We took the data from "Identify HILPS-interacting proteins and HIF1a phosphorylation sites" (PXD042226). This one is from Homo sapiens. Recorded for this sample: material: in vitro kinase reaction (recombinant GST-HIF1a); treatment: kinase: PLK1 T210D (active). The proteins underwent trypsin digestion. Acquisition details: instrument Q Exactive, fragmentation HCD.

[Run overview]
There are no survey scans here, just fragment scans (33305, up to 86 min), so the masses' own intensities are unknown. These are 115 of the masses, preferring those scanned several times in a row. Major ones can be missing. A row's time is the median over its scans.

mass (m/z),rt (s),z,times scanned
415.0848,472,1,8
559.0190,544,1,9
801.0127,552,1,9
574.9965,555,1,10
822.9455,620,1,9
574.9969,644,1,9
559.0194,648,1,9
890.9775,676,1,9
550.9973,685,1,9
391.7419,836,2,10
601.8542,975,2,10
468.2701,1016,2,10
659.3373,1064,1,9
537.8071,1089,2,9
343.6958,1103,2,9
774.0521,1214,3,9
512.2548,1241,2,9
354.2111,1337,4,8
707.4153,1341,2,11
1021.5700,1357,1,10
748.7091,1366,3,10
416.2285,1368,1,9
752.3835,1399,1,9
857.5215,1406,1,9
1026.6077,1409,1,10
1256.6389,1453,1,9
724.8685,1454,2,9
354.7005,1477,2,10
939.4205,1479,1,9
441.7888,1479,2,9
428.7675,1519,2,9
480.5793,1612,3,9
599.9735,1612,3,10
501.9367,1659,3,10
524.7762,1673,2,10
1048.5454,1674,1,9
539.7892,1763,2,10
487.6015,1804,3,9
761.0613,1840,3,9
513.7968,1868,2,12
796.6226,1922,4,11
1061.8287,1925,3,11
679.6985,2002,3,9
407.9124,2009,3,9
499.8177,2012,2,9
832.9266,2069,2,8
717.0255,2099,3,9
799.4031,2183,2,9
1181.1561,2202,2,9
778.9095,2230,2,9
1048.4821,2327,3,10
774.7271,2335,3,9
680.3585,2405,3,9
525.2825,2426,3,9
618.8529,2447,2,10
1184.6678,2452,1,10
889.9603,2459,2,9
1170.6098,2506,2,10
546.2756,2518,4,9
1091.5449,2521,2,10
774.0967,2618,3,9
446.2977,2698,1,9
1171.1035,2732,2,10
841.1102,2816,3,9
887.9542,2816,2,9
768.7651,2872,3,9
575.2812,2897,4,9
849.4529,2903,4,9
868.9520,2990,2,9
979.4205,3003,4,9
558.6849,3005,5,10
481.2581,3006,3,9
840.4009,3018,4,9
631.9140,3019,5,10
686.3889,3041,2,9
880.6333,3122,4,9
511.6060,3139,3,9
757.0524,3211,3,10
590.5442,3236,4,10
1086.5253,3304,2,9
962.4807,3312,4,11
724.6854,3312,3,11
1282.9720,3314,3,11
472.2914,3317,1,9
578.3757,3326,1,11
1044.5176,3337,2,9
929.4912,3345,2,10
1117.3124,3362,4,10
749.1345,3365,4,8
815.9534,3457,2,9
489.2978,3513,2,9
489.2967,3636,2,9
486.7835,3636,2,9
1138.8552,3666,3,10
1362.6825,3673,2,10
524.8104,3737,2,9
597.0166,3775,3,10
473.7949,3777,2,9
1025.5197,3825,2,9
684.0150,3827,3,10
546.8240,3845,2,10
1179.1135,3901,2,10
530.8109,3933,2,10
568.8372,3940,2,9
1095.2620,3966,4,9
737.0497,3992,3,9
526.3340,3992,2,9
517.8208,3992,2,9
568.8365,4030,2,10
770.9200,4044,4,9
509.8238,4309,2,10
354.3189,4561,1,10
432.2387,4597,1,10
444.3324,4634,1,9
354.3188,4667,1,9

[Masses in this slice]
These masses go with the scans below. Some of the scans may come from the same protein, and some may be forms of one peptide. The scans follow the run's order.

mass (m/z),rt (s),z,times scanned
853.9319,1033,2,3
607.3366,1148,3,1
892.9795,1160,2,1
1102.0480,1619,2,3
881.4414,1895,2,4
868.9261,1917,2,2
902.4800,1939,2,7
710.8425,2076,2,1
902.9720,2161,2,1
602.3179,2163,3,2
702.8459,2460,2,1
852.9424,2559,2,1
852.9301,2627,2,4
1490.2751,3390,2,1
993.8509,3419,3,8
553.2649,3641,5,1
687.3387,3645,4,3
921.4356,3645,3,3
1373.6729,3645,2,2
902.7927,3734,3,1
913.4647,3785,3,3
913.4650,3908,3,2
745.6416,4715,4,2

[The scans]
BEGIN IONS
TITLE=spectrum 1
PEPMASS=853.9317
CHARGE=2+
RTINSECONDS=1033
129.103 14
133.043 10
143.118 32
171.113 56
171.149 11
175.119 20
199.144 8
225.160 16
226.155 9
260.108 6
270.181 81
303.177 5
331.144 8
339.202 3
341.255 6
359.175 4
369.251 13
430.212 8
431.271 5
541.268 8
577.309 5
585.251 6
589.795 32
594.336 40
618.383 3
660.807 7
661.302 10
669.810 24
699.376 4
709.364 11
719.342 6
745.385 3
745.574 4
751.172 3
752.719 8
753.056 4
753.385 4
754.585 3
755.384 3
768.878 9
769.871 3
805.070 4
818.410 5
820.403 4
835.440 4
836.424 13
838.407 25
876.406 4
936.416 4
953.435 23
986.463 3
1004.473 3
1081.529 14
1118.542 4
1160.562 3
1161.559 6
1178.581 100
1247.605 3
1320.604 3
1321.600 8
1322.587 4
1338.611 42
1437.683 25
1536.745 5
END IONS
Ranking:
  AVVVC(cam)PKDEDYKQR, 99%
Labelled peaks: 175.119 is y1, 303.177 is y2, 431.271 is y3, 594.336 is y4, 709.364 is y5, 838.407 is y6, 953.435 is y7, 1081.529 is y8, 541.268 is y8 2+, 1178.581 is y9, 589.795 is y9 2+, 1338.611 is y10, 669.810 is y10 2+, 1437.683 is y11, 719.342 is y11 2+, 1536.745 is y12, 768.878 is y12 2+, 818.410 is y13 2+, 171.113 is b2, 270.181 is b3, 369.251 is b4, 577.309 is y4-NH3, 820.403 is y6-H2O, 936.416 is y7-NH3, 1160.562 is y9-H2O, 1161.559 is y9-NH3, 1320.604 is y10-H2O, 660.807 is y10-H2O 2+, 661.302 is y10-NH3 2+, 143.118 is a2, 341.255 is a4, 171.149 is int. VV-CO, 199.144 is int. VV, 226.155 is int. PK, 260.108 is int. VC(cam), 359.175 is int. VVC(cam), 585.251 is int. PKDED, 133.043 is Imm-C(cam)

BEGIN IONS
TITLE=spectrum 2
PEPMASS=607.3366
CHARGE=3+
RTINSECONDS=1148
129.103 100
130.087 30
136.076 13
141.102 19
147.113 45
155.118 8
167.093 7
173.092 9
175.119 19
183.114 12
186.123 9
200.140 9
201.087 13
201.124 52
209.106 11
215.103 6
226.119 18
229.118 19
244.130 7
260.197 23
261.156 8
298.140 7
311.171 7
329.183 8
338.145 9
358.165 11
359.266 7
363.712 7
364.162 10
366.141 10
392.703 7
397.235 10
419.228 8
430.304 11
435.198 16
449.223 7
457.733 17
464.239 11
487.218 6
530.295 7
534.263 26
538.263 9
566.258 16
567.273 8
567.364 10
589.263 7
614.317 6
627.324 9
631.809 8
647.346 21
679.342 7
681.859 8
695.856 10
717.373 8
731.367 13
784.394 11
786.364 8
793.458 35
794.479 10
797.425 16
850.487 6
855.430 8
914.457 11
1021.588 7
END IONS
Ranking:
  KAEVE(cam)GKDLPEHAVLK, 35%
  KAEVEGK(cam)DLPEHAVLK, 30%
  KAEVEGKD(cam)LPEHAVLK, 10%
Labelled peaks, taking the likeliest candidate: 147.113 is y1, 260.197 is y2, 359.266 is y3, 430.304 is y4, 567.364 is y5, 793.458 is y7, 397.235 is y7 2+, 200.140 is b2, 329.183 is b3, 614.317 is b5, 914.457 is b8, 457.733 is b8 2+, 627.324 is b11 2+, 695.856 is b12 2+, 731.367 is b13 2+, 129.103 is y1-H2O, 130.087 is y1-NH3, 183.114 is b2-NH3, 311.171 is b3-H2O, 449.223 is b8-NH3 2+, 338.145 is int. EHA, 364.162 is int. PEH, 435.198 is int. PEHA, 487.218 is int. E(cam)GKD

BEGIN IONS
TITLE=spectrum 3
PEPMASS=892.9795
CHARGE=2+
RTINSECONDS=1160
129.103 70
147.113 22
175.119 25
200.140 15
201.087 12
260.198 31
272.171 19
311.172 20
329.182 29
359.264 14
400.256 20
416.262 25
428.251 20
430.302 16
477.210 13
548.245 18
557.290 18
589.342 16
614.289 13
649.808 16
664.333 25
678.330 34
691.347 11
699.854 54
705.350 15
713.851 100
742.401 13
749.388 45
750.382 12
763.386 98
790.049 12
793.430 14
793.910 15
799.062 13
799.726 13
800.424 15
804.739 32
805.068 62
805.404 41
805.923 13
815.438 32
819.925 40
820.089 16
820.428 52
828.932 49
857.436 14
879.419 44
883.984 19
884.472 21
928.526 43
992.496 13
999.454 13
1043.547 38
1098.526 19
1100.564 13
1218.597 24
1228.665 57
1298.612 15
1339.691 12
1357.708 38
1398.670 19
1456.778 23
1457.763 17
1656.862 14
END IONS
Ranking:
  KAEVEGKDLPEHAVLK, carrying a sodium ion in place of a proton (+21.982 Da) at an undetermined site, 90%
Labelled peaks: 147.113 is y1, 260.198 is y2, 359.264 is y3, 430.302 is y4, 815.438 is y7, 928.526 is y8, 1043.547 is y9, 1228.665 is y11, 1357.708 is y12, 1456.778 is y13, 1656.862 is y15, 828.932 is y15 2+, 200.140 is b2, 329.182 is b3, 428.251 is b4, 557.290 is b5, 857.436 is b8, 1218.597 is b11, 678.330 is b12 2+, 713.851 is b13 2+, 763.386 is b14 2+, 819.925 is b15 2+, 129.103 is y1-H2O, 1339.691 is y12-H2O, 311.172 is b3-H2O, 400.256 is a4, 884.472 is prec-NH3 2+, 201.087 is int. AE, 820.428 is b15 2+ iso1

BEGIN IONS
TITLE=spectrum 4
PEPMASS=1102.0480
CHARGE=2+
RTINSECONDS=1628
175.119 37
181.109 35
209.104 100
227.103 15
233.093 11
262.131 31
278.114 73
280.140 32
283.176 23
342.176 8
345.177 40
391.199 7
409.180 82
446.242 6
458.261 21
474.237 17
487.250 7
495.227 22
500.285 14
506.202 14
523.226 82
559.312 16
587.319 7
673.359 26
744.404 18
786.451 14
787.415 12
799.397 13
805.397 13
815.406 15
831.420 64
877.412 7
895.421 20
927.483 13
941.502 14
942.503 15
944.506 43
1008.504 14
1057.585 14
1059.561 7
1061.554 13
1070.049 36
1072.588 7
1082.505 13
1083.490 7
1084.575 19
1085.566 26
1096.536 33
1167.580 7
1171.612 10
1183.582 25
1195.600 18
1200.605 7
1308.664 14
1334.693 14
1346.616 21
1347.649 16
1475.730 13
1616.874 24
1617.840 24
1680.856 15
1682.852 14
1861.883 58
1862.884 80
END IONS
Ranking:
  HAAENPGKYNILGTNTIM(ox)DK, 90%
Labelled peaks: 895.421 is y8, 1008.504 is y9, 1680.856 is y15, 209.104 is b2, 280.140 is b3, 409.180 is b4, 523.226 is b5, 805.397 is b8, 1082.505 is b10, 1308.664 is b12, 345.177 is y3-CH4SO, 458.261 is y4-CH4SO, 559.312 is y5-CH4SO, 831.420 is y8-CH4SO, 877.412 is y8-H2O, 944.506 is y9-CH4SO, 1057.585 is y10-CH4SO, 1334.693 is y12-CH4SO, 1616.874 is y15-CH4SO, 262.131 is b3-H2O, 506.202 is b5-NH3, 181.109 is a2, 1070.049 is prec-CH4SO 2+, 283.176 is int. PGK, 391.199 is int. YNI, 446.242 is int. PGKY

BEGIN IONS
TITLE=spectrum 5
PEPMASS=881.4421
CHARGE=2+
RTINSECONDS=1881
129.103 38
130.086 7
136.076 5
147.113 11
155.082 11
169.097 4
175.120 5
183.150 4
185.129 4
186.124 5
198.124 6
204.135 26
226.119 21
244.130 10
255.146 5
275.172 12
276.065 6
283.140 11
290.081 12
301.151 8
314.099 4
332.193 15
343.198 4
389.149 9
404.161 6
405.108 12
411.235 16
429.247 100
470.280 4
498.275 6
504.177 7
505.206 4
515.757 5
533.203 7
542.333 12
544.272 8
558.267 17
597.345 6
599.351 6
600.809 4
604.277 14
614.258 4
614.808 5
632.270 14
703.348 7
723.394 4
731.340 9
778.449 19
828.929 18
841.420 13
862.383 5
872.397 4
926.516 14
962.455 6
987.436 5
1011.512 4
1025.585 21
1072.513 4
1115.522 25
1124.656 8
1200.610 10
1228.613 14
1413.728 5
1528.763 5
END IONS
Ranking: no peptide assigned

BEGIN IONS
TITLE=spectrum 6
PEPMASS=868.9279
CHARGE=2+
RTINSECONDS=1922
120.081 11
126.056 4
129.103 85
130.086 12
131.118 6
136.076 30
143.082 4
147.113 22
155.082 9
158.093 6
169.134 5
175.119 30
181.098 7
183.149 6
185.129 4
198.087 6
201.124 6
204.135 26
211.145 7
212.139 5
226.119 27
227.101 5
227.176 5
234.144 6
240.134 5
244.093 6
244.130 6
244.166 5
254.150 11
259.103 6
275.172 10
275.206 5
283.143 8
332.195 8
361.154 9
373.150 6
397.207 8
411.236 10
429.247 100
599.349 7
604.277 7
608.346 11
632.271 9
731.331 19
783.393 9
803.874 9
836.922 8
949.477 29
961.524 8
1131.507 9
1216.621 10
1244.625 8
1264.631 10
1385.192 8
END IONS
Ranking:
  KDC(cam)EVVM(ox)M(ox)IGLPGAGK, 99%
Labelled peaks: 147.113 is y1, 204.135 is y2, 275.172 is y3, 332.195 is y4, 429.247 is y5, 599.349 is y7, 244.130 is b2, 632.271 is b5, 731.331 is b6, 129.103 is y1-H2O, 130.086 is y1-NH3, 226.119 is b2-H2O, 227.101 is b2-NH3, 604.277 is a5, 836.922 is prec-CH4SO 2+, 283.143 is int. PGAG

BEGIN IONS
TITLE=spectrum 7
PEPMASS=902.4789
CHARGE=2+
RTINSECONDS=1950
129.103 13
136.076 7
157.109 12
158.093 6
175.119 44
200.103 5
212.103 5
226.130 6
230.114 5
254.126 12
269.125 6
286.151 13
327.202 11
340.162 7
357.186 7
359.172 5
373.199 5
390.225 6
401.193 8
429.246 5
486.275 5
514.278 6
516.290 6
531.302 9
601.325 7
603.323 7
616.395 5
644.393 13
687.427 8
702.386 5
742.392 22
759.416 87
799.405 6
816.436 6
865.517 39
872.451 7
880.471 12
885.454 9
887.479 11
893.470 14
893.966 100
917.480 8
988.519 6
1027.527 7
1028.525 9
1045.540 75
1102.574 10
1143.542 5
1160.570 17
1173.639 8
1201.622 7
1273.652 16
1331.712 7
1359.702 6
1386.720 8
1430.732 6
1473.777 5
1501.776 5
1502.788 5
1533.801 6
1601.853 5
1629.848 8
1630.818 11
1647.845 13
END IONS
Ranking:
  RNFILDQTNVSAAAQR, 99%
Labelled peaks: 175.119 is y1, 516.290 is y5, 603.323 is y6, 702.386 is y7, 816.436 is y8, 917.480 is y9, 1045.540 is y10, 1160.570 is y11, 1273.652 is y12, 1386.720 is y13, 1533.801 is y14, 1647.845 is y15, 531.302 is b4, 644.393 is b5, 759.416 is b6, 887.479 is b7, 988.519 is b8, 1102.574 is b9, 1201.622 is b10, 601.325 is b10 2+, 1359.702 is b12, 1430.732 is b13, 1501.776 is b14, 1629.848 is b15, 157.109 is y1-H2O, 158.093 is y1-NH3, 286.151 is y2-NH3, 357.186 is y3-NH3, 799.405 is y8-NH3, 1027.527 is y10-H2O, 1028.525 is y10-NH3, 1143.542 is y11-NH3, 1630.818 is y15-NH3, 254.126 is b2-NH3, 401.193 is b3-NH3, 514.278 is b4-NH3, 742.392 is b6-NH3, 390.225 is a3, 616.395 is a5, 1173.639 is a10, 1331.712 is a12, 1473.777 is a14, 893.470 is prec-H2O 2+, 893.966 is prec-NH3 2+, 200.103 is int. AQ, 212.103 is int. QT-H2O, 230.114 is int. QT, 1502.788 is b14 iso1

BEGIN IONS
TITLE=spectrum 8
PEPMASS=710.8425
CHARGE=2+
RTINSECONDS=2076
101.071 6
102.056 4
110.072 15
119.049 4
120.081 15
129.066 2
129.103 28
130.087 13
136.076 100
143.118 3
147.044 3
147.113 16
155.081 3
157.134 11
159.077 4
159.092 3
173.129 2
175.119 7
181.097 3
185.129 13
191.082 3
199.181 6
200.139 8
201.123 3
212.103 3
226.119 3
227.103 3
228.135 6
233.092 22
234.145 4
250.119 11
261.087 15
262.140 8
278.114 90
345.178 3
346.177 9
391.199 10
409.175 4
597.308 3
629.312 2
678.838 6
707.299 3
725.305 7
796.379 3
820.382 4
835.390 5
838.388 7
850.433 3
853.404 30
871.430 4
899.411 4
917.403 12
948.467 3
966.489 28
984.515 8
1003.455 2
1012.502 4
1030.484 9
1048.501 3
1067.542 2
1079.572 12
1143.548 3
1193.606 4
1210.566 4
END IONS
Ranking: no reliable match

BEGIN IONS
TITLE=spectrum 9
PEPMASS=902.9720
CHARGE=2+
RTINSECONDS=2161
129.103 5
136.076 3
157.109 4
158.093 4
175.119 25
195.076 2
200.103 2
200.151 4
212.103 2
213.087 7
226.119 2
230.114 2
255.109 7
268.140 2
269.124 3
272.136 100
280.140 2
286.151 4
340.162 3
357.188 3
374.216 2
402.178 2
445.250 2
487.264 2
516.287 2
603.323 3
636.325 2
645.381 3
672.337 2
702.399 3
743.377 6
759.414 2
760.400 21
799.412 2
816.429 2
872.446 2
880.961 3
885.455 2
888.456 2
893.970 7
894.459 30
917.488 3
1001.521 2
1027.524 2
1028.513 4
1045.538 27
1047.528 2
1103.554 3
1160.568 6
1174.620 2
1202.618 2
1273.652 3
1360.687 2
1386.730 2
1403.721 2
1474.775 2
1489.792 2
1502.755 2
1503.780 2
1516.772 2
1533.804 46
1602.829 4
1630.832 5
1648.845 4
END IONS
Compared with scan 7, this peptide measures about 0.99 Da heavier. Shared peaks include scan 7's y7, y8, y9, y10, y11, y12, y13 and y14. Shifted by that mass: that scan's b5 to 645.381, b6 to 760.400, b7 to 888.456, b9 to 1103.554, b10 to 1202.618.
Ranking:
  RN(deam)FILDQTNVSAAAQR, 99%
Labelled peaks: 175.119 is y1, 374.216 is y3, 445.250 is y4, 516.287 is y5, 603.323 is y6, 702.399 is y7, 816.429 is y8, 917.488 is y9, 1045.538 is y10, 1160.568 is y11, 1273.652 is y12, 1386.730 is y13, 1533.804 is y14, 1648.845 is y15, 272.136 is b2, 645.381 is b5, 760.400 is b6, 888.456 is b7, 1103.554 is b9, 1202.618 is b10, 1360.687 is b12, 1502.755 is b14, 1630.832 is b15, 157.109 is y1-H2O, 158.093 is y1-NH3, 286.151 is y2-NH3, 357.188 is y3-NH3, 799.412 is y8-NH3, 1027.524 is y10-H2O, 1028.513 is y10-NH3, 1516.772 is y14-NH3, 255.109 is b2-NH3, 402.178 is b3-NH3, 743.377 is b6-NH3, 636.325 is b11-H2O 2+, 672.337 is b12-NH3 2+, 1174.620 is a10, 1474.775 is a14, 1602.829 is a15, 893.970 is prec-H2O 2+, 894.459 is prec-NH3 2+, 200.103 is int. AQ, 212.103 is int. QT-H2O, 230.114 is int. QT

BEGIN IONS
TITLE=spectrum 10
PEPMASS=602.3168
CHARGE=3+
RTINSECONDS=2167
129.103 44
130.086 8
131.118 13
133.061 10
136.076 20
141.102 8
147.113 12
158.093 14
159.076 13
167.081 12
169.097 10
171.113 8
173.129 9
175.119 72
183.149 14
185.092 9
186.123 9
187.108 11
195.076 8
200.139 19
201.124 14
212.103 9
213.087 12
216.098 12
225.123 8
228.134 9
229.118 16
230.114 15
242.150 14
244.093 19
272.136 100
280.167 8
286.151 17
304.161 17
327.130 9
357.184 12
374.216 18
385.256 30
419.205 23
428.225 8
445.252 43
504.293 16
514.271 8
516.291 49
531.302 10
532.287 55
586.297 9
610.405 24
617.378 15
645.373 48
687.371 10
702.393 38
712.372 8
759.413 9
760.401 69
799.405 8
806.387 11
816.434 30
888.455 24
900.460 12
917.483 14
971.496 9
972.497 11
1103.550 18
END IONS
Same neutral mass as scan 9, at another charge and at about the same time. Shared peaks include scan 9's b9, y1, y3, y4, y5, y7, y8 and y9.
Ranking:
  RN(deam)FILDQTNVSAAAQR, 90%
Labelled peaks: 175.119 is y1, 374.216 is y3, 445.252 is y4, 516.291 is y5, 702.393 is y7, 816.434 is y8, 917.483 is y9, 272.136 is b2, 419.205 is b3, 532.287 is b4, 645.373 is b5, 760.401 is b6, 888.455 is b7, 1103.550 is b9, 158.093 is y1-NH3, 286.151 is y2-NH3, 428.225 is y4-NH3, 586.297 is y6-NH3, 799.405 is y8-NH3, 900.460 is y9-NH3, 971.496 is b8-H2O, 504.293 is a4, 617.378 is a5, 159.076 is int. SA, 169.097 is int. VS-H2O, 187.108 is int. VS, 201.124 is int. LD-CO, 212.103 is int. QT-H2O, 216.098 is int. TN, 229.118 is int. LD, 230.114 is int. QT, 244.093 is int. DQ

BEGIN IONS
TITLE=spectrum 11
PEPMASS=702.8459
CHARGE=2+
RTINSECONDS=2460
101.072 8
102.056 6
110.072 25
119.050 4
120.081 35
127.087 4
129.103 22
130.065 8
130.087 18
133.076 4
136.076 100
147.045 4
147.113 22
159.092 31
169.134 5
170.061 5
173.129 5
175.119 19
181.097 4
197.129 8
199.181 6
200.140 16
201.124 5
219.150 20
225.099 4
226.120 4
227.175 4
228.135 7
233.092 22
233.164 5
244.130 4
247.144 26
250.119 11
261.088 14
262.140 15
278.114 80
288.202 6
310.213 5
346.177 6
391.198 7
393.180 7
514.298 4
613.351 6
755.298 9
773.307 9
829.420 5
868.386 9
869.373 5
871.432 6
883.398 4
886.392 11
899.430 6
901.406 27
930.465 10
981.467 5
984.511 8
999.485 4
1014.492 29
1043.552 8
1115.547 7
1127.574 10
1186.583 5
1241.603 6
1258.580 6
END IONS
Ranking: no peptide assigned

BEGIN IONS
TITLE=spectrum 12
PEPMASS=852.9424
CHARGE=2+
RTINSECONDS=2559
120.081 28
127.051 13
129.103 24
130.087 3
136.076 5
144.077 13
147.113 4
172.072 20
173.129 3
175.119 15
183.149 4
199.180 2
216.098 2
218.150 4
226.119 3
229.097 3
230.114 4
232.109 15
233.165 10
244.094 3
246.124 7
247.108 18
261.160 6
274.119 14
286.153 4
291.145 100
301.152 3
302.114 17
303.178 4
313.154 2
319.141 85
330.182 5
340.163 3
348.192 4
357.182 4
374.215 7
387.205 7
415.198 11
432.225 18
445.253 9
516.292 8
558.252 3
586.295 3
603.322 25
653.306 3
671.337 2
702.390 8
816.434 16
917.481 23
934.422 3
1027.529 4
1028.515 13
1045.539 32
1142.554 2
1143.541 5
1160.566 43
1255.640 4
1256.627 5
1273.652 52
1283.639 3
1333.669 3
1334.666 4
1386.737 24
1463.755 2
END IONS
Relative to scan 7, this peptide measures about 99.07 Da lighter. The peaks in common include scan 7's y6, y7, y8, y9, y10, y11, y12 and y13. Shifted by that mass: that scan's b4 to 432.225 (b3 here).
Ranking:
  (cam)-NFILDQTNVSAAAQR, 85%
Labelled peaks: 175.119 is y1, 303.178 is y2, 374.215 is y3, 445.253 is y4, 516.292 is y5, 603.322 is y6, 702.390 is y7, 816.434 is y8, 917.481 is y9, 1045.539 is y10, 1160.566 is y11, 1273.652 is y12, 1386.737 is y13, 172.072 is b1, 319.141 is b2, 432.225 is b3, 286.153 is y2-NH3, 586.295 is y6-NH3, 1027.529 is y10-H2O, 1028.515 is y10-NH3, 1142.554 is y11-H2O, 1143.541 is y11-NH3, 1255.640 is y12-H2O, 1256.627 is y12-NH3, 302.114 is b2-NH3, 415.198 is b3-NH3, 144.077 is a1, 291.145 is a2, 216.098 is int. TN, 230.114 is int. QT, 233.165 is int. FI-CO, 244.094 is int. DQ, 261.160 is int. FI, 301.152 is int. NVS, 120.081 is Imm-F

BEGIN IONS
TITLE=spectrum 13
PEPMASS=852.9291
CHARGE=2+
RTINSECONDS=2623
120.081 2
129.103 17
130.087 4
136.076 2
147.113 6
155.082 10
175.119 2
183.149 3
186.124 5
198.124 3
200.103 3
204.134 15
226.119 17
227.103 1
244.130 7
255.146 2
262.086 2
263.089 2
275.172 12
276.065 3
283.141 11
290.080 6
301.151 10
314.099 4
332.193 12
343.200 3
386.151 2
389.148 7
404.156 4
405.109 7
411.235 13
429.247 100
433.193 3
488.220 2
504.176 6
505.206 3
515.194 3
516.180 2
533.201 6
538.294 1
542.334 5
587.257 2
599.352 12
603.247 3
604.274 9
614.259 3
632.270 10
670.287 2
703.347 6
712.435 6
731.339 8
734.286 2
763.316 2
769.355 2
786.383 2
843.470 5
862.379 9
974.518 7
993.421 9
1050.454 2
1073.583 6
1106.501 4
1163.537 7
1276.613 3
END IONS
Compared with scan 6, the neutral mass is about 32.00 Da lighter. Recurring here: that scan's b5, b6, y1, y2, y3, y4, y5 and y7.
Ranking:
  KDC(cam)EVVMMIGLPGAGK, 99%
Labelled peaks: 147.113 is y1, 204.134 is y2, 275.172 is y3, 332.193 is y4, 429.247 is y5, 542.334 is y6, 599.352 is y7, 712.435 is y8, 843.470 is y9, 974.518 is y10, 1073.583 is y11, 244.130 is b2, 404.156 is b3, 533.201 is b4, 632.270 is b5, 731.339 is b6, 862.379 is b7, 993.421 is b8, 1106.501 is b9, 1163.537 is b10, 1276.613 is b11, 129.103 is y1-H2O, 130.087 is y1-NH3, 186.124 is y2-H2O, 226.119 is b2-H2O, 227.103 is b2-NH3, 386.151 is b3-H2O, 515.194 is b4-H2O, 516.180 is b4-NH3, 614.259 is b5-H2O, 505.206 is a4, 604.274 is a5, 703.347 is a6, 155.082 is int. PG, 262.086 is int. C(cam)E-CO, 263.089 is int. MM, 276.065 is int. DC(cam), 283.141 is int. PGAG, 290.080 is int. C(cam)E, 389.148 is int. C(cam)EV, 405.109 is int. DC(cam)E, 433.193 is int. MMIG, 488.220 is int. C(cam)EVV, 504.176 is int. DC(cam)EV

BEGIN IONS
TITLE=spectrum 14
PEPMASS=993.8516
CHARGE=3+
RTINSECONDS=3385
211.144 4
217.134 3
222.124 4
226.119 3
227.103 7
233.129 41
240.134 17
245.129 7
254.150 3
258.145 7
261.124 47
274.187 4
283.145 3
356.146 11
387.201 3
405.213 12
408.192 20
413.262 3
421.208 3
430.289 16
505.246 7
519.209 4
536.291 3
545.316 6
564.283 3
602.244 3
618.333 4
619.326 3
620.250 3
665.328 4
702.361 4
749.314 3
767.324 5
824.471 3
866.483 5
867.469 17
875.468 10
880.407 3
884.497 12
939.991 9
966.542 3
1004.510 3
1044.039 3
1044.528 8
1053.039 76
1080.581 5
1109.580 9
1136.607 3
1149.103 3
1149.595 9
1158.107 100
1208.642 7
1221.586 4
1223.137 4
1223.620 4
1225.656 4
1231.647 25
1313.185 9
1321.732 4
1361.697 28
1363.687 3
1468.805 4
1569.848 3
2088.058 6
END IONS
Ranking:
  EKPYFPIPEEYTFIQNVPLEDRVR, 99%
Labelled peaks: 274.187 is y2, 430.289 is y3, 545.316 is y4, 884.497 is y7, 1225.656 is y10, 939.991 is y15 2+, 1004.510 is y16 2+, 1053.039 is y17 2+, 1109.580 is y18 2+, 1158.107 is y19 2+, 1231.647 is y20 2+, 1313.185 is y21 2+, 1361.697 is y22 2+, 258.145 is b2, 665.328 is b5, 875.468 is b7, 413.262 is y3-NH3, 866.483 is y7-H2O, 867.469 is y7-NH3, 966.542 is y8-NH3, 1080.581 is y9-NH3, 1208.642 is y10-NH3, 1321.732 is y11-NH3, 1468.805 is y12-NH3, 1569.848 is y13-NH3, 2088.058 is y17-NH3, 1044.039 is y17-H2O 2+, 1044.528 is y17-NH3 2+, 1149.103 is y19-H2O 2+, 1149.595 is y19-NH3 2+, 1223.137 is y20-NH3 2+, 240.134 is b2-H2O, 211.144 is int. PI, 217.134 is int. FP-CO, 227.103 is int. PE, 233.129 is int. PY-CO, 245.129 is int. FP, 261.124 is int. PY, 356.146 is int. PEE, 408.192 is int. PYF, 505.246 is int. PYFP, 519.209 is int. PEEY, 536.291 is int. KPYF, 618.333 is int. PYFPI, 767.324 is int. PEEYTF

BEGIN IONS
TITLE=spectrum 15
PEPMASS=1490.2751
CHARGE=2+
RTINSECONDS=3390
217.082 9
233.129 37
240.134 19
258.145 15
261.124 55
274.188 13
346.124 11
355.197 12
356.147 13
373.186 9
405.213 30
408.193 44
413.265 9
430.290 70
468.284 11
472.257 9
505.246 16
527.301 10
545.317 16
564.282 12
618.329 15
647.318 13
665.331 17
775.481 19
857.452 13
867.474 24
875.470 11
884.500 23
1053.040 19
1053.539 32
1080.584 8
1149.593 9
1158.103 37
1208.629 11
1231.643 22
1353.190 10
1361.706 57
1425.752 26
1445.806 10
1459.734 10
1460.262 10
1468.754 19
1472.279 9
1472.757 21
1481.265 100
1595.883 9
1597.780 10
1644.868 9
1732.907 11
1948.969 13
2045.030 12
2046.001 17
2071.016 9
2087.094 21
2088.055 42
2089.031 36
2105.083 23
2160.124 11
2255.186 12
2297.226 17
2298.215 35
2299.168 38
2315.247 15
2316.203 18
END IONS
The same neutral mass as scan 14, in a different charge state and at about the same time. Recurring here: scan 14's y2, y3, y4, y7, y17 2+, y19 2+, y20 2+ and y22 2+.
Ranking:
  EKPYFPIPEEYTFIQNVPLEDRVR, 90%
Labelled peaks: 274.188 is y2, 430.290 is y3, 545.317 is y4, 884.500 is y7, 2105.083 is y17, 1053.040 is y17 2+, 1158.103 is y19 2+, 1231.643 is y20 2+, 1361.706 is y22 2+, 1425.752 is y23 2+, 258.145 is b2, 355.197 is b3, 665.331 is b5, 875.470 is b7, 413.265 is y3-NH3, 527.301 is y4-H2O, 867.474 is y7-NH3, 1080.584 is y9-NH3, 1732.907 is y14-NH3, 2088.055 is y17-NH3, 1149.593 is y19-NH3 2+, 1353.190 is y22-NH3 2+, 240.134 is b2-H2O, 647.318 is b5-H2O, 857.452 is b7-H2O, 1481.265 is prec-H2O 2+, 233.129 is int. PY-CO, 261.124 is int. PY, 356.147 is int. PEE, 408.193 is int. PYF, 505.246 is int. PYFP, 618.329 is int. PYFPI, 1053.539 is y17 2+ iso1

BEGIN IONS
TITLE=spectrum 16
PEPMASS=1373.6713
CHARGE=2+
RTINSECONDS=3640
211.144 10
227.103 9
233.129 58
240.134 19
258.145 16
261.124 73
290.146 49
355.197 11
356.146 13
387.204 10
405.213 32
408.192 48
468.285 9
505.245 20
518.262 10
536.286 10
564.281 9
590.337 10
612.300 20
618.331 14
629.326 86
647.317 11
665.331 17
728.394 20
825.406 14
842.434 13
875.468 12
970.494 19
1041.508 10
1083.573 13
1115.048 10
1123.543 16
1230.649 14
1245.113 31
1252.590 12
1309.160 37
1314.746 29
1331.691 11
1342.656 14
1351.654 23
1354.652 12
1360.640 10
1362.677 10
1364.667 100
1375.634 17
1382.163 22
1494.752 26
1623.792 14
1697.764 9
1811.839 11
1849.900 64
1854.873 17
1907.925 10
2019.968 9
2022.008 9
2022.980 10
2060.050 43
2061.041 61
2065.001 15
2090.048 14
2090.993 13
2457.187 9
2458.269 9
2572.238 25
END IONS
Ranking: none found

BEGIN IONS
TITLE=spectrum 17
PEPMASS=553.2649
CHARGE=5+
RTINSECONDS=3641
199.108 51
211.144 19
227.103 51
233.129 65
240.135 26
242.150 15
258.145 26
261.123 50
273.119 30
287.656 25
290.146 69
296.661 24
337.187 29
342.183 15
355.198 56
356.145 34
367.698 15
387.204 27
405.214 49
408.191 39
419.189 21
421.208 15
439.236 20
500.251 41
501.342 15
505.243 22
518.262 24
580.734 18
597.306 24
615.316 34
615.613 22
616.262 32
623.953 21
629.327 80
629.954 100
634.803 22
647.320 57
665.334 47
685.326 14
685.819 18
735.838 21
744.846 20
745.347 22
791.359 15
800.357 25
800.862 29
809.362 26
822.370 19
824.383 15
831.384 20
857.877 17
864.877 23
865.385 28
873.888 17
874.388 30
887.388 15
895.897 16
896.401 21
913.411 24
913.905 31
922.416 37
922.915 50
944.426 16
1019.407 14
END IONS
Ranking: no peptide assigned

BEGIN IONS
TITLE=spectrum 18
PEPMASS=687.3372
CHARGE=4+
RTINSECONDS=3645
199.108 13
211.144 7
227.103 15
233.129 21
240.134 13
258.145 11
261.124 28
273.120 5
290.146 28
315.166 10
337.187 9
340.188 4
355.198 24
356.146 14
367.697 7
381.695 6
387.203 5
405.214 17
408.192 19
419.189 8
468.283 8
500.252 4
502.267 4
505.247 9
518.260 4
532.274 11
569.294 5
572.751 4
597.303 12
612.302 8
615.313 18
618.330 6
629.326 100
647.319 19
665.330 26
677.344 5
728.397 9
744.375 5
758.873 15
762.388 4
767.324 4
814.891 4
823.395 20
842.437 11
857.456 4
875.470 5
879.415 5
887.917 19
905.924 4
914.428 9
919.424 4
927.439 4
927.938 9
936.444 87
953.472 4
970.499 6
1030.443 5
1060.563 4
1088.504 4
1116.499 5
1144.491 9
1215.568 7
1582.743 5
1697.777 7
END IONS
Ranking: unknown

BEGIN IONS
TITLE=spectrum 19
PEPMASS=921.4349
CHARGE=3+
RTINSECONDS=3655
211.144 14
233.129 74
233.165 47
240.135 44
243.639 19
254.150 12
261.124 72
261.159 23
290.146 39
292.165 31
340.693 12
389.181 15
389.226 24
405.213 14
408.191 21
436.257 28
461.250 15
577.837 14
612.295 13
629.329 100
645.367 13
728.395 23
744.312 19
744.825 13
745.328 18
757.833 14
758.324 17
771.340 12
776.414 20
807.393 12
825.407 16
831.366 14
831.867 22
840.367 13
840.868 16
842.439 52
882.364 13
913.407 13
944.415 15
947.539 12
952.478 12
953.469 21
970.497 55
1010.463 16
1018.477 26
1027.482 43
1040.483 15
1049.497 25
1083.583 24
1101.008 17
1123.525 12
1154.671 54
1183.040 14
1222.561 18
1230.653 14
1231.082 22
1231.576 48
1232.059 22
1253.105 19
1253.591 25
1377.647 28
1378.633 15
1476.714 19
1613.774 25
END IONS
Ranking: not identified

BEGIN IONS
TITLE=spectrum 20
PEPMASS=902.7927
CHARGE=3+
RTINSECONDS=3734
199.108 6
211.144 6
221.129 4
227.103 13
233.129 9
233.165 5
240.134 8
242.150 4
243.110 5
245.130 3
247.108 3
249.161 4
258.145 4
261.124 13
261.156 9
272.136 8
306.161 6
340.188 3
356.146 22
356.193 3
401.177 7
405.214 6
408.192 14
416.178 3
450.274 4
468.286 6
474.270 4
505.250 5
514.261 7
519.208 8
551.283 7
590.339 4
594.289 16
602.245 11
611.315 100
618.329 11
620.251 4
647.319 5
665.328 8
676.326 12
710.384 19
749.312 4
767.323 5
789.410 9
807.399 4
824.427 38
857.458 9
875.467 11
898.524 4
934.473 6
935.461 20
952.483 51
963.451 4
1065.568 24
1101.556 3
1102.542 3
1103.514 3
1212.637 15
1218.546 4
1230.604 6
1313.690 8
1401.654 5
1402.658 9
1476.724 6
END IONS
Compared with scan 14, this peptide measures about 273.18 Da lighter. Recurring here: scan 14's b2, b5 and b7. Shifted by that mass: that scan's y4 to 272.136 (y2 here), y7 to 611.315 (y5 here), y10 to 952.483 (y8 here).
Ranking:
  EKPYFPIPEEYTFIQNVPLED(-h2o)R, 85%
Labelled peaks: 272.136 is y2, 401.177 is y3, 514.261 is y4, 611.315 is y5, 306.161 is y5 2+, 710.384 is y6, 824.427 is y7, 952.483 is y8, 1065.568 is y9, 1212.637 is y10, 1313.690 is y11, 258.145 is b2, 665.328 is b5, 875.467 is b7, 1101.556 is b9, 551.283 is b9 2+, 1230.604 is b10, 594.289 is y5-NH3, 807.399 is y7-NH3, 934.473 is y8-H2O, 935.461 is y8-NH3, 240.134 is b2-H2O, 647.319 is b5-H2O, 857.458 is b7-H2O, 199.108 is int. PE-CO, 211.144 is int. PI, 227.103 is int. PE, 233.129 is int. PY-CO, 242.150 is int. IQ, 243.110 is int. QN, 245.130 is int. FP, 261.124 is int. PY, 340.188 is int. IPE, 356.146 is int. PEE, 356.193 is int. IQN, 408.192 is int. PYF, 519.208 is int. PEEY, 618.329 is int. PYFPI, 767.323 is int. PEEYTF

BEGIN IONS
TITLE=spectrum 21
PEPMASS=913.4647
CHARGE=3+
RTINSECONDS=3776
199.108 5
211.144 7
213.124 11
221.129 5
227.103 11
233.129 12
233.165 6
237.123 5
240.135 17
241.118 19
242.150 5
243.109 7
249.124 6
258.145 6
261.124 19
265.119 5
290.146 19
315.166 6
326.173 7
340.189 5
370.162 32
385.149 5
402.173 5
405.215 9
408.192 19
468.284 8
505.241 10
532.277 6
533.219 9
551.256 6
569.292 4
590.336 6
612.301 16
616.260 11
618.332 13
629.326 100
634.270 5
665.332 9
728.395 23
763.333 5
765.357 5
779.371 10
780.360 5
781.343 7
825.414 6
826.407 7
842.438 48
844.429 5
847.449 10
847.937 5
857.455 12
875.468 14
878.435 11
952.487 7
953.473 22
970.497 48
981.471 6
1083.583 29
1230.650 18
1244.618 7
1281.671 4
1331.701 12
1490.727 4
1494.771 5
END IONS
Ranking:
  EKPYFPIPE(me)EYTFIQNVPLEDR, 45%
  EKPYFPIPEE(me)YTFIQNVPLEDR, 45%
Labelled peaks, taking the likeliest candidate: 290.146 is y2, 532.277 is y4, 629.326 is y5, 315.166 is y5 2+, 728.395 is y6, 842.438 is y7, 970.497 is y8, 1083.583 is y9, 1230.650 is y10, 1331.701 is y11, 1494.771 is y12, 258.145 is b2, 665.332 is b5, 875.468 is b7, 1244.618 is b10, 612.301 is y5-NH3, 825.414 is y7-NH3, 952.487 is y8-H2O, 953.473 is y8-NH3, 240.135 is b2-H2O, 241.118 is b2-NH3, 857.455 is b7-H2O, 1490.727 is b12-H2O, 211.144 is int. PI, 221.129 is int. TF-CO, 233.129 is int. PY-CO, 237.123 is int. YT-CO, 242.150 is int. IQ, 243.109 is int. QN, 249.124 is int. TF, 261.124 is int. PY, 265.119 is int. YT, 340.189 is int. PLE, 370.162 is int. PE(me)E, 408.192 is int. PYF, 618.332 is int. PYFPI, 634.270 is int. PE(me)EYT, 781.343 is int. PE(me)EYTF

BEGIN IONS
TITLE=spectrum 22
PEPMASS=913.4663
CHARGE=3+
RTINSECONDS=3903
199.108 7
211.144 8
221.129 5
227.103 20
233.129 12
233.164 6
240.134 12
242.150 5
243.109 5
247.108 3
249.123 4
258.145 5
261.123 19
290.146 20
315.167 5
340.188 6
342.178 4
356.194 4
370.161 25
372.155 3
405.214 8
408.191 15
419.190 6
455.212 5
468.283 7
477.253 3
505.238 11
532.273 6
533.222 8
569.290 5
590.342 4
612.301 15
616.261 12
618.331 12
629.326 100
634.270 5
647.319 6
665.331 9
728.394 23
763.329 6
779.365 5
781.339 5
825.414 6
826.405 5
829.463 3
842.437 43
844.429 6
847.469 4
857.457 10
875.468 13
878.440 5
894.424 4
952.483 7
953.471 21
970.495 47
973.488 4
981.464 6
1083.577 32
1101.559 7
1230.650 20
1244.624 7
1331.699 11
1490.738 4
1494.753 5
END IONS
Compared with scan 20, the neutral mass is about 32.02 Da heavier. Shared peaks include scan 20's b2, b5, b7 and b9.
Ranking:
  EKPYFPIPEE(me)YTFIQNVPLEDR, 80%
  EKPYFPIPE(me)EYTFIQNVPLEDR, 5%
Labelled peaks, taking the likeliest candidate: 290.146 is y2, 419.190 is y3, 532.273 is y4, 629.326 is y5, 315.167 is y5 2+, 728.394 is y6, 842.437 is y7, 970.495 is y8, 1083.577 is y9, 1230.650 is y10, 1331.699 is y11, 1494.753 is y12, 258.145 is b2, 665.331 is b5, 875.468 is b7, 1101.559 is b9, 1244.624 is b10, 612.301 is y5-NH3, 825.414 is y7-NH3, 952.483 is y8-H2O, 953.471 is y8-NH3, 240.134 is b2-H2O, 647.319 is b5-H2O, 857.457 is b7-H2O, 847.469 is a7, 199.108 is int. PE-CO, 211.144 is int. PI, 221.129 is int. TF-CO, 227.103 is int. PE, 233.129 is int. PY-CO, 242.150 is int. IQ, 243.109 is int. QN, 249.123 is int. TF, 261.123 is int. PY, 340.188 is int. IPE, 342.178 is int. QNV, 356.194 is int. IQN, 370.161 is int. PEE(me), 408.191 is int. PYF, 455.212 is int. PLED, 533.222 is int. PEE(me)Y, 618.331 is int. PYFPI, 634.270 is int. PEE(me)YT, 781.339 is int. PEE(me)YTF

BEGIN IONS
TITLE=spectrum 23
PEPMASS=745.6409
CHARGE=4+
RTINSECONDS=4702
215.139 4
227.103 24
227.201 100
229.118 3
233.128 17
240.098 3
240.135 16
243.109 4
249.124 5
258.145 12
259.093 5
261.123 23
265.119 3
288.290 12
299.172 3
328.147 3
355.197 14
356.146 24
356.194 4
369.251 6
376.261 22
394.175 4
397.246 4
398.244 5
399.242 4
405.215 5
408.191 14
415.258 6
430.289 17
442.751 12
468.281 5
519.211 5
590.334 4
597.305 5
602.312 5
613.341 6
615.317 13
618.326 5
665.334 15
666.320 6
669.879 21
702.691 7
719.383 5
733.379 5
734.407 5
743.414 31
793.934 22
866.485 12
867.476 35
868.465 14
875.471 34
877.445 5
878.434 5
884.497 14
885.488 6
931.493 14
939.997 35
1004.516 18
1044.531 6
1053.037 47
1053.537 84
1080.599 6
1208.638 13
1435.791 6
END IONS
The same neutral mass as scan 15, at another charge, but 22 min later. Shared peaks include that scan's b2, b3, b5, b7, y3, y7 and y17 2+.
Ranking:
  EKPYFPIPEEYTFIQNVPLEDRVR, 99%
Labelled peaks: 430.289 is y3, 884.497 is y7, 442.751 is y7 2+, 613.341 is y10 2+, 669.879 is y11 2+, 743.414 is y12 2+, 793.934 is y13 2+, 939.997 is y15 2+, 1004.516 is y16 2+, 1053.037 is y17 2+, 258.145 is b2, 355.197 is b3, 665.334 is b5, 875.471 is b7, 866.485 is y7-H2O, 867.476 is y7-NH3, 1080.599 is y9-NH3, 1208.638 is y10-NH3, 734.407 is y12-H2O 2+, 931.493 is y15-NH3 2+, 1044.531 is y17-NH3 2+, 240.135 is b2-H2O, 227.103 is int. PE, 233.128 is int. PY-CO, 243.109 is int. QN, 249.124 is int. TF, 259.093 is int. EE, 261.123 is int. PY, 265.119 is int. YT, 356.146 is int. PEE, 356.194 is int. IQN, 408.191 is int. PYF, 519.211 is int. PEEY, 618.326 is int. PYFPI, 1053.537 is y17 2+ iso1

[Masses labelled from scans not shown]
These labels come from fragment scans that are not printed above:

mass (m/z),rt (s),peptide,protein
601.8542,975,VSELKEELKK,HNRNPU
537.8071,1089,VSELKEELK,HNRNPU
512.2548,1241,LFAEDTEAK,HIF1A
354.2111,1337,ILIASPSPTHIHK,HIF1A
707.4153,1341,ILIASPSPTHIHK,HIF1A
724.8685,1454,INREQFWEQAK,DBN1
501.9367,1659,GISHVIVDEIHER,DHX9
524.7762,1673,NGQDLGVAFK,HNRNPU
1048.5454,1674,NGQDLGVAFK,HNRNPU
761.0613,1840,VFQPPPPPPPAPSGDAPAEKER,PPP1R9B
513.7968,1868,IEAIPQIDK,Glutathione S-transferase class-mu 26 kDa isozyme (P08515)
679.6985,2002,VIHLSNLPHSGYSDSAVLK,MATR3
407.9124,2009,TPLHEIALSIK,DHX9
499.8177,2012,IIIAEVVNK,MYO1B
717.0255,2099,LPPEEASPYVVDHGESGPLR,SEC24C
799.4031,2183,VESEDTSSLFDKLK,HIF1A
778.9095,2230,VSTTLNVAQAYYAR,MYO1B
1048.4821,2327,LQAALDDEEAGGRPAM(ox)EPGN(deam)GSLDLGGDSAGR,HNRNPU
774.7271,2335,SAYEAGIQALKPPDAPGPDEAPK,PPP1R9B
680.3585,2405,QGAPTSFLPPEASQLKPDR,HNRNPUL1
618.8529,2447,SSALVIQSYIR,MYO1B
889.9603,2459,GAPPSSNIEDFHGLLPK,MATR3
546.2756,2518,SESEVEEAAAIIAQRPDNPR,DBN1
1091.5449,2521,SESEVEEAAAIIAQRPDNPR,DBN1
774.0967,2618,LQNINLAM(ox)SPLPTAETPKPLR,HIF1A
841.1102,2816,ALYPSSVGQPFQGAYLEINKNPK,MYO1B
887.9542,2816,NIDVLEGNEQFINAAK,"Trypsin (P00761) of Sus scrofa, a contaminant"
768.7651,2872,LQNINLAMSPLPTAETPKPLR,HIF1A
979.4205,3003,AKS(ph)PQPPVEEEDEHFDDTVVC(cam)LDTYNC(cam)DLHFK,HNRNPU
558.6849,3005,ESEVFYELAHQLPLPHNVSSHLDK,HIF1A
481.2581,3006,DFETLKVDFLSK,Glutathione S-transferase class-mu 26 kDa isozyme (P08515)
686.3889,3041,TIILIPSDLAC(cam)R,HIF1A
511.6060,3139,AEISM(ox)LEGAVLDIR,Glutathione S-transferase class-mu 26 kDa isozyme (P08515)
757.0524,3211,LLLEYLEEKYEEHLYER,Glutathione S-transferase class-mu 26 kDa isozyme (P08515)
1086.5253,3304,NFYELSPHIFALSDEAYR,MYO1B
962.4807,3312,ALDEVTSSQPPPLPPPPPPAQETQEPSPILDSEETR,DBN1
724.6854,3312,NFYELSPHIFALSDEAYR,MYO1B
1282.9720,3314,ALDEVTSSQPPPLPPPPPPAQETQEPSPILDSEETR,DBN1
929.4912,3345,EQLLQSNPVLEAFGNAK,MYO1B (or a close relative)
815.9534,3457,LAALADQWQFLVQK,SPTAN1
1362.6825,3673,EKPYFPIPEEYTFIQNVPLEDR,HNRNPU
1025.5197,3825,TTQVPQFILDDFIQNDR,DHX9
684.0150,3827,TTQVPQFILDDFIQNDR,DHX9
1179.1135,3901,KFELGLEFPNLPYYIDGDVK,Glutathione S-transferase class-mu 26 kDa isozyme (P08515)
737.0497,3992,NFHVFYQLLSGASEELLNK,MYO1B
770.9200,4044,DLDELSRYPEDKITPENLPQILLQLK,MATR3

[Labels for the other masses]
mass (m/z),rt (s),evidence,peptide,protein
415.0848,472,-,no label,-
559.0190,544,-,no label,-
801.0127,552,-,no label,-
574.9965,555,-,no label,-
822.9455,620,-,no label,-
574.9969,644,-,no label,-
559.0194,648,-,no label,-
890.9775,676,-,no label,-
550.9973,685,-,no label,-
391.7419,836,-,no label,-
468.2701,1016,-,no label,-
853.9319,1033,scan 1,AVVVC(cam)PKDEDYKQR,HNRNPU
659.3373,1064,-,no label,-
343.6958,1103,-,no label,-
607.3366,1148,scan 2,KAEVE(cam)GKDLPEHAVLK (only a guess),"HNRNPU, if the peptide is right"
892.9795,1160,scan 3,"KAEVEGKDLPEHAVLK, carrying a sodium ion in place of a proton (+21.982 Da) at an undetermined site",HNRNPU
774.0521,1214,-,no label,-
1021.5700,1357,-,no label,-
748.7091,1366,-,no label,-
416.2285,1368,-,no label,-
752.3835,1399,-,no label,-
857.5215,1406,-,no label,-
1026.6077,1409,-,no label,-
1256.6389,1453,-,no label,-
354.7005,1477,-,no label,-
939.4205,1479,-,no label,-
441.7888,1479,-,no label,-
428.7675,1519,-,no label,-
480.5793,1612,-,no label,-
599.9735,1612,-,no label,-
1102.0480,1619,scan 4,HAAENPGKYNILGTNTIM(ox)DK,HNRNPU
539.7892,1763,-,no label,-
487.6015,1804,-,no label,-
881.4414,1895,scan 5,no label,-
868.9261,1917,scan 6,KDC(cam)EVVM(ox)M(ox)IGLPGAGK,HNRNPU
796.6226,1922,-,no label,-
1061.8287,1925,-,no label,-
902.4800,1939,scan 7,RNFILDQTNVSAAAQR,HNRNPU
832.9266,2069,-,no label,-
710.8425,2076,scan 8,no label,-
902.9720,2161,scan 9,RN(deam)FILDQTNVSAAAQR,HNRNPU
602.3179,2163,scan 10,RN(deam)FILDQTNVSAAAQR,HNRNPU
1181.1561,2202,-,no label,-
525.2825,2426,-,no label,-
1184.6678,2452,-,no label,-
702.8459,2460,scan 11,no label,-
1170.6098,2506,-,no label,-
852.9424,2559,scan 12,(cam)-NFILDQTNVSAAAQR,HNRNPU
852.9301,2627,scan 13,KDC(cam)EVVMMIGLPGAGK,HNRNPU
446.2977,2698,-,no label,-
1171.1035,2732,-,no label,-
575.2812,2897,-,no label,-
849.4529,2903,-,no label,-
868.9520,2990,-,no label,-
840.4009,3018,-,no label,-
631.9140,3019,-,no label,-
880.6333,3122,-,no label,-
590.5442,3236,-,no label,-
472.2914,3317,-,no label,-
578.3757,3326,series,"probably a PEG-type polymer or detergent, in a series 44.026 Da apart in neutral mass",-
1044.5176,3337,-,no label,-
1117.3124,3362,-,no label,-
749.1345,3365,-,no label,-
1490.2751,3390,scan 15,EKPYFPIPEEYTFIQNVPLEDRVR,HNRNPU
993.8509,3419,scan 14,EKPYFPIPEEYTFIQNVPLEDRVR,HNRNPU
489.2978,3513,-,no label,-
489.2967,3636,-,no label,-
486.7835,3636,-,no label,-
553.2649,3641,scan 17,no label,-
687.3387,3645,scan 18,no label,-
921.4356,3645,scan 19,no label,-
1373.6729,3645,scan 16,no label,-
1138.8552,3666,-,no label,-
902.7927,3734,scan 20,EKPYFPIPEEYTFIQNVPLED(-h2o)R,HNRNPU
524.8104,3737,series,"probably a PEG-type polymer or detergent, in a series 44.026 Da apart in neutral mass",-
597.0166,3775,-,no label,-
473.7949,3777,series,"probably a PEG-type polymer or detergent, in a series 44.026 Da apart in neutral mass",-
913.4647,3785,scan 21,EKPYFPIPE(me)EYTFIQNVPLEDR (site uncertain),HNRNPU
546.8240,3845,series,"probably a PEG-type polymer or detergent, in a series 44.026 Da apart in neutral mass",-
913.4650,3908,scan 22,EKPYFPIPEE(me)YTFIQNVPLEDR (site uncertain),HNRNPU
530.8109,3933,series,"probably a PEG-type polymer or detergent, in a series 44.026 Da apart in neutral mass",-
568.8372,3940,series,"probably a PEG-type polymer or detergent, in a series 44.026 Da apart in neutral mass",-
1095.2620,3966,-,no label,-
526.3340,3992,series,"probably a PEG-type polymer or detergent, in a series 44.026 Da apart in neutral mass",-
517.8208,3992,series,"probably a PEG-type polymer or detergent, in a series 44.026 Da apart in neutral mass",-
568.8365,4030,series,"probably a PEG-type polymer or detergent, in a series 44.026 Da apart in neutral mass",-
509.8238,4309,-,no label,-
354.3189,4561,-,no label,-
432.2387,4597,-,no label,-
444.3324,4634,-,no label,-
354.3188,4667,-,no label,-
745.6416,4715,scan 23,EKPYFPIPEEYTFIQNVPLEDRVR,HNRNPU

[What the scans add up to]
- Scans 1, 3, 4, 6, 7, 9, 10, 12, 13, 14, 15, 20, 21, 22 and 23: 8 peptides of Heterogeneous nuclear ribonucleoprotein U (HNRNPU, Q00839). These scans cover residues 463-486, 495-510, 517-536, 575-590, 603-616 and 620-635 of its 825 residues. Scan 2 may belong here too.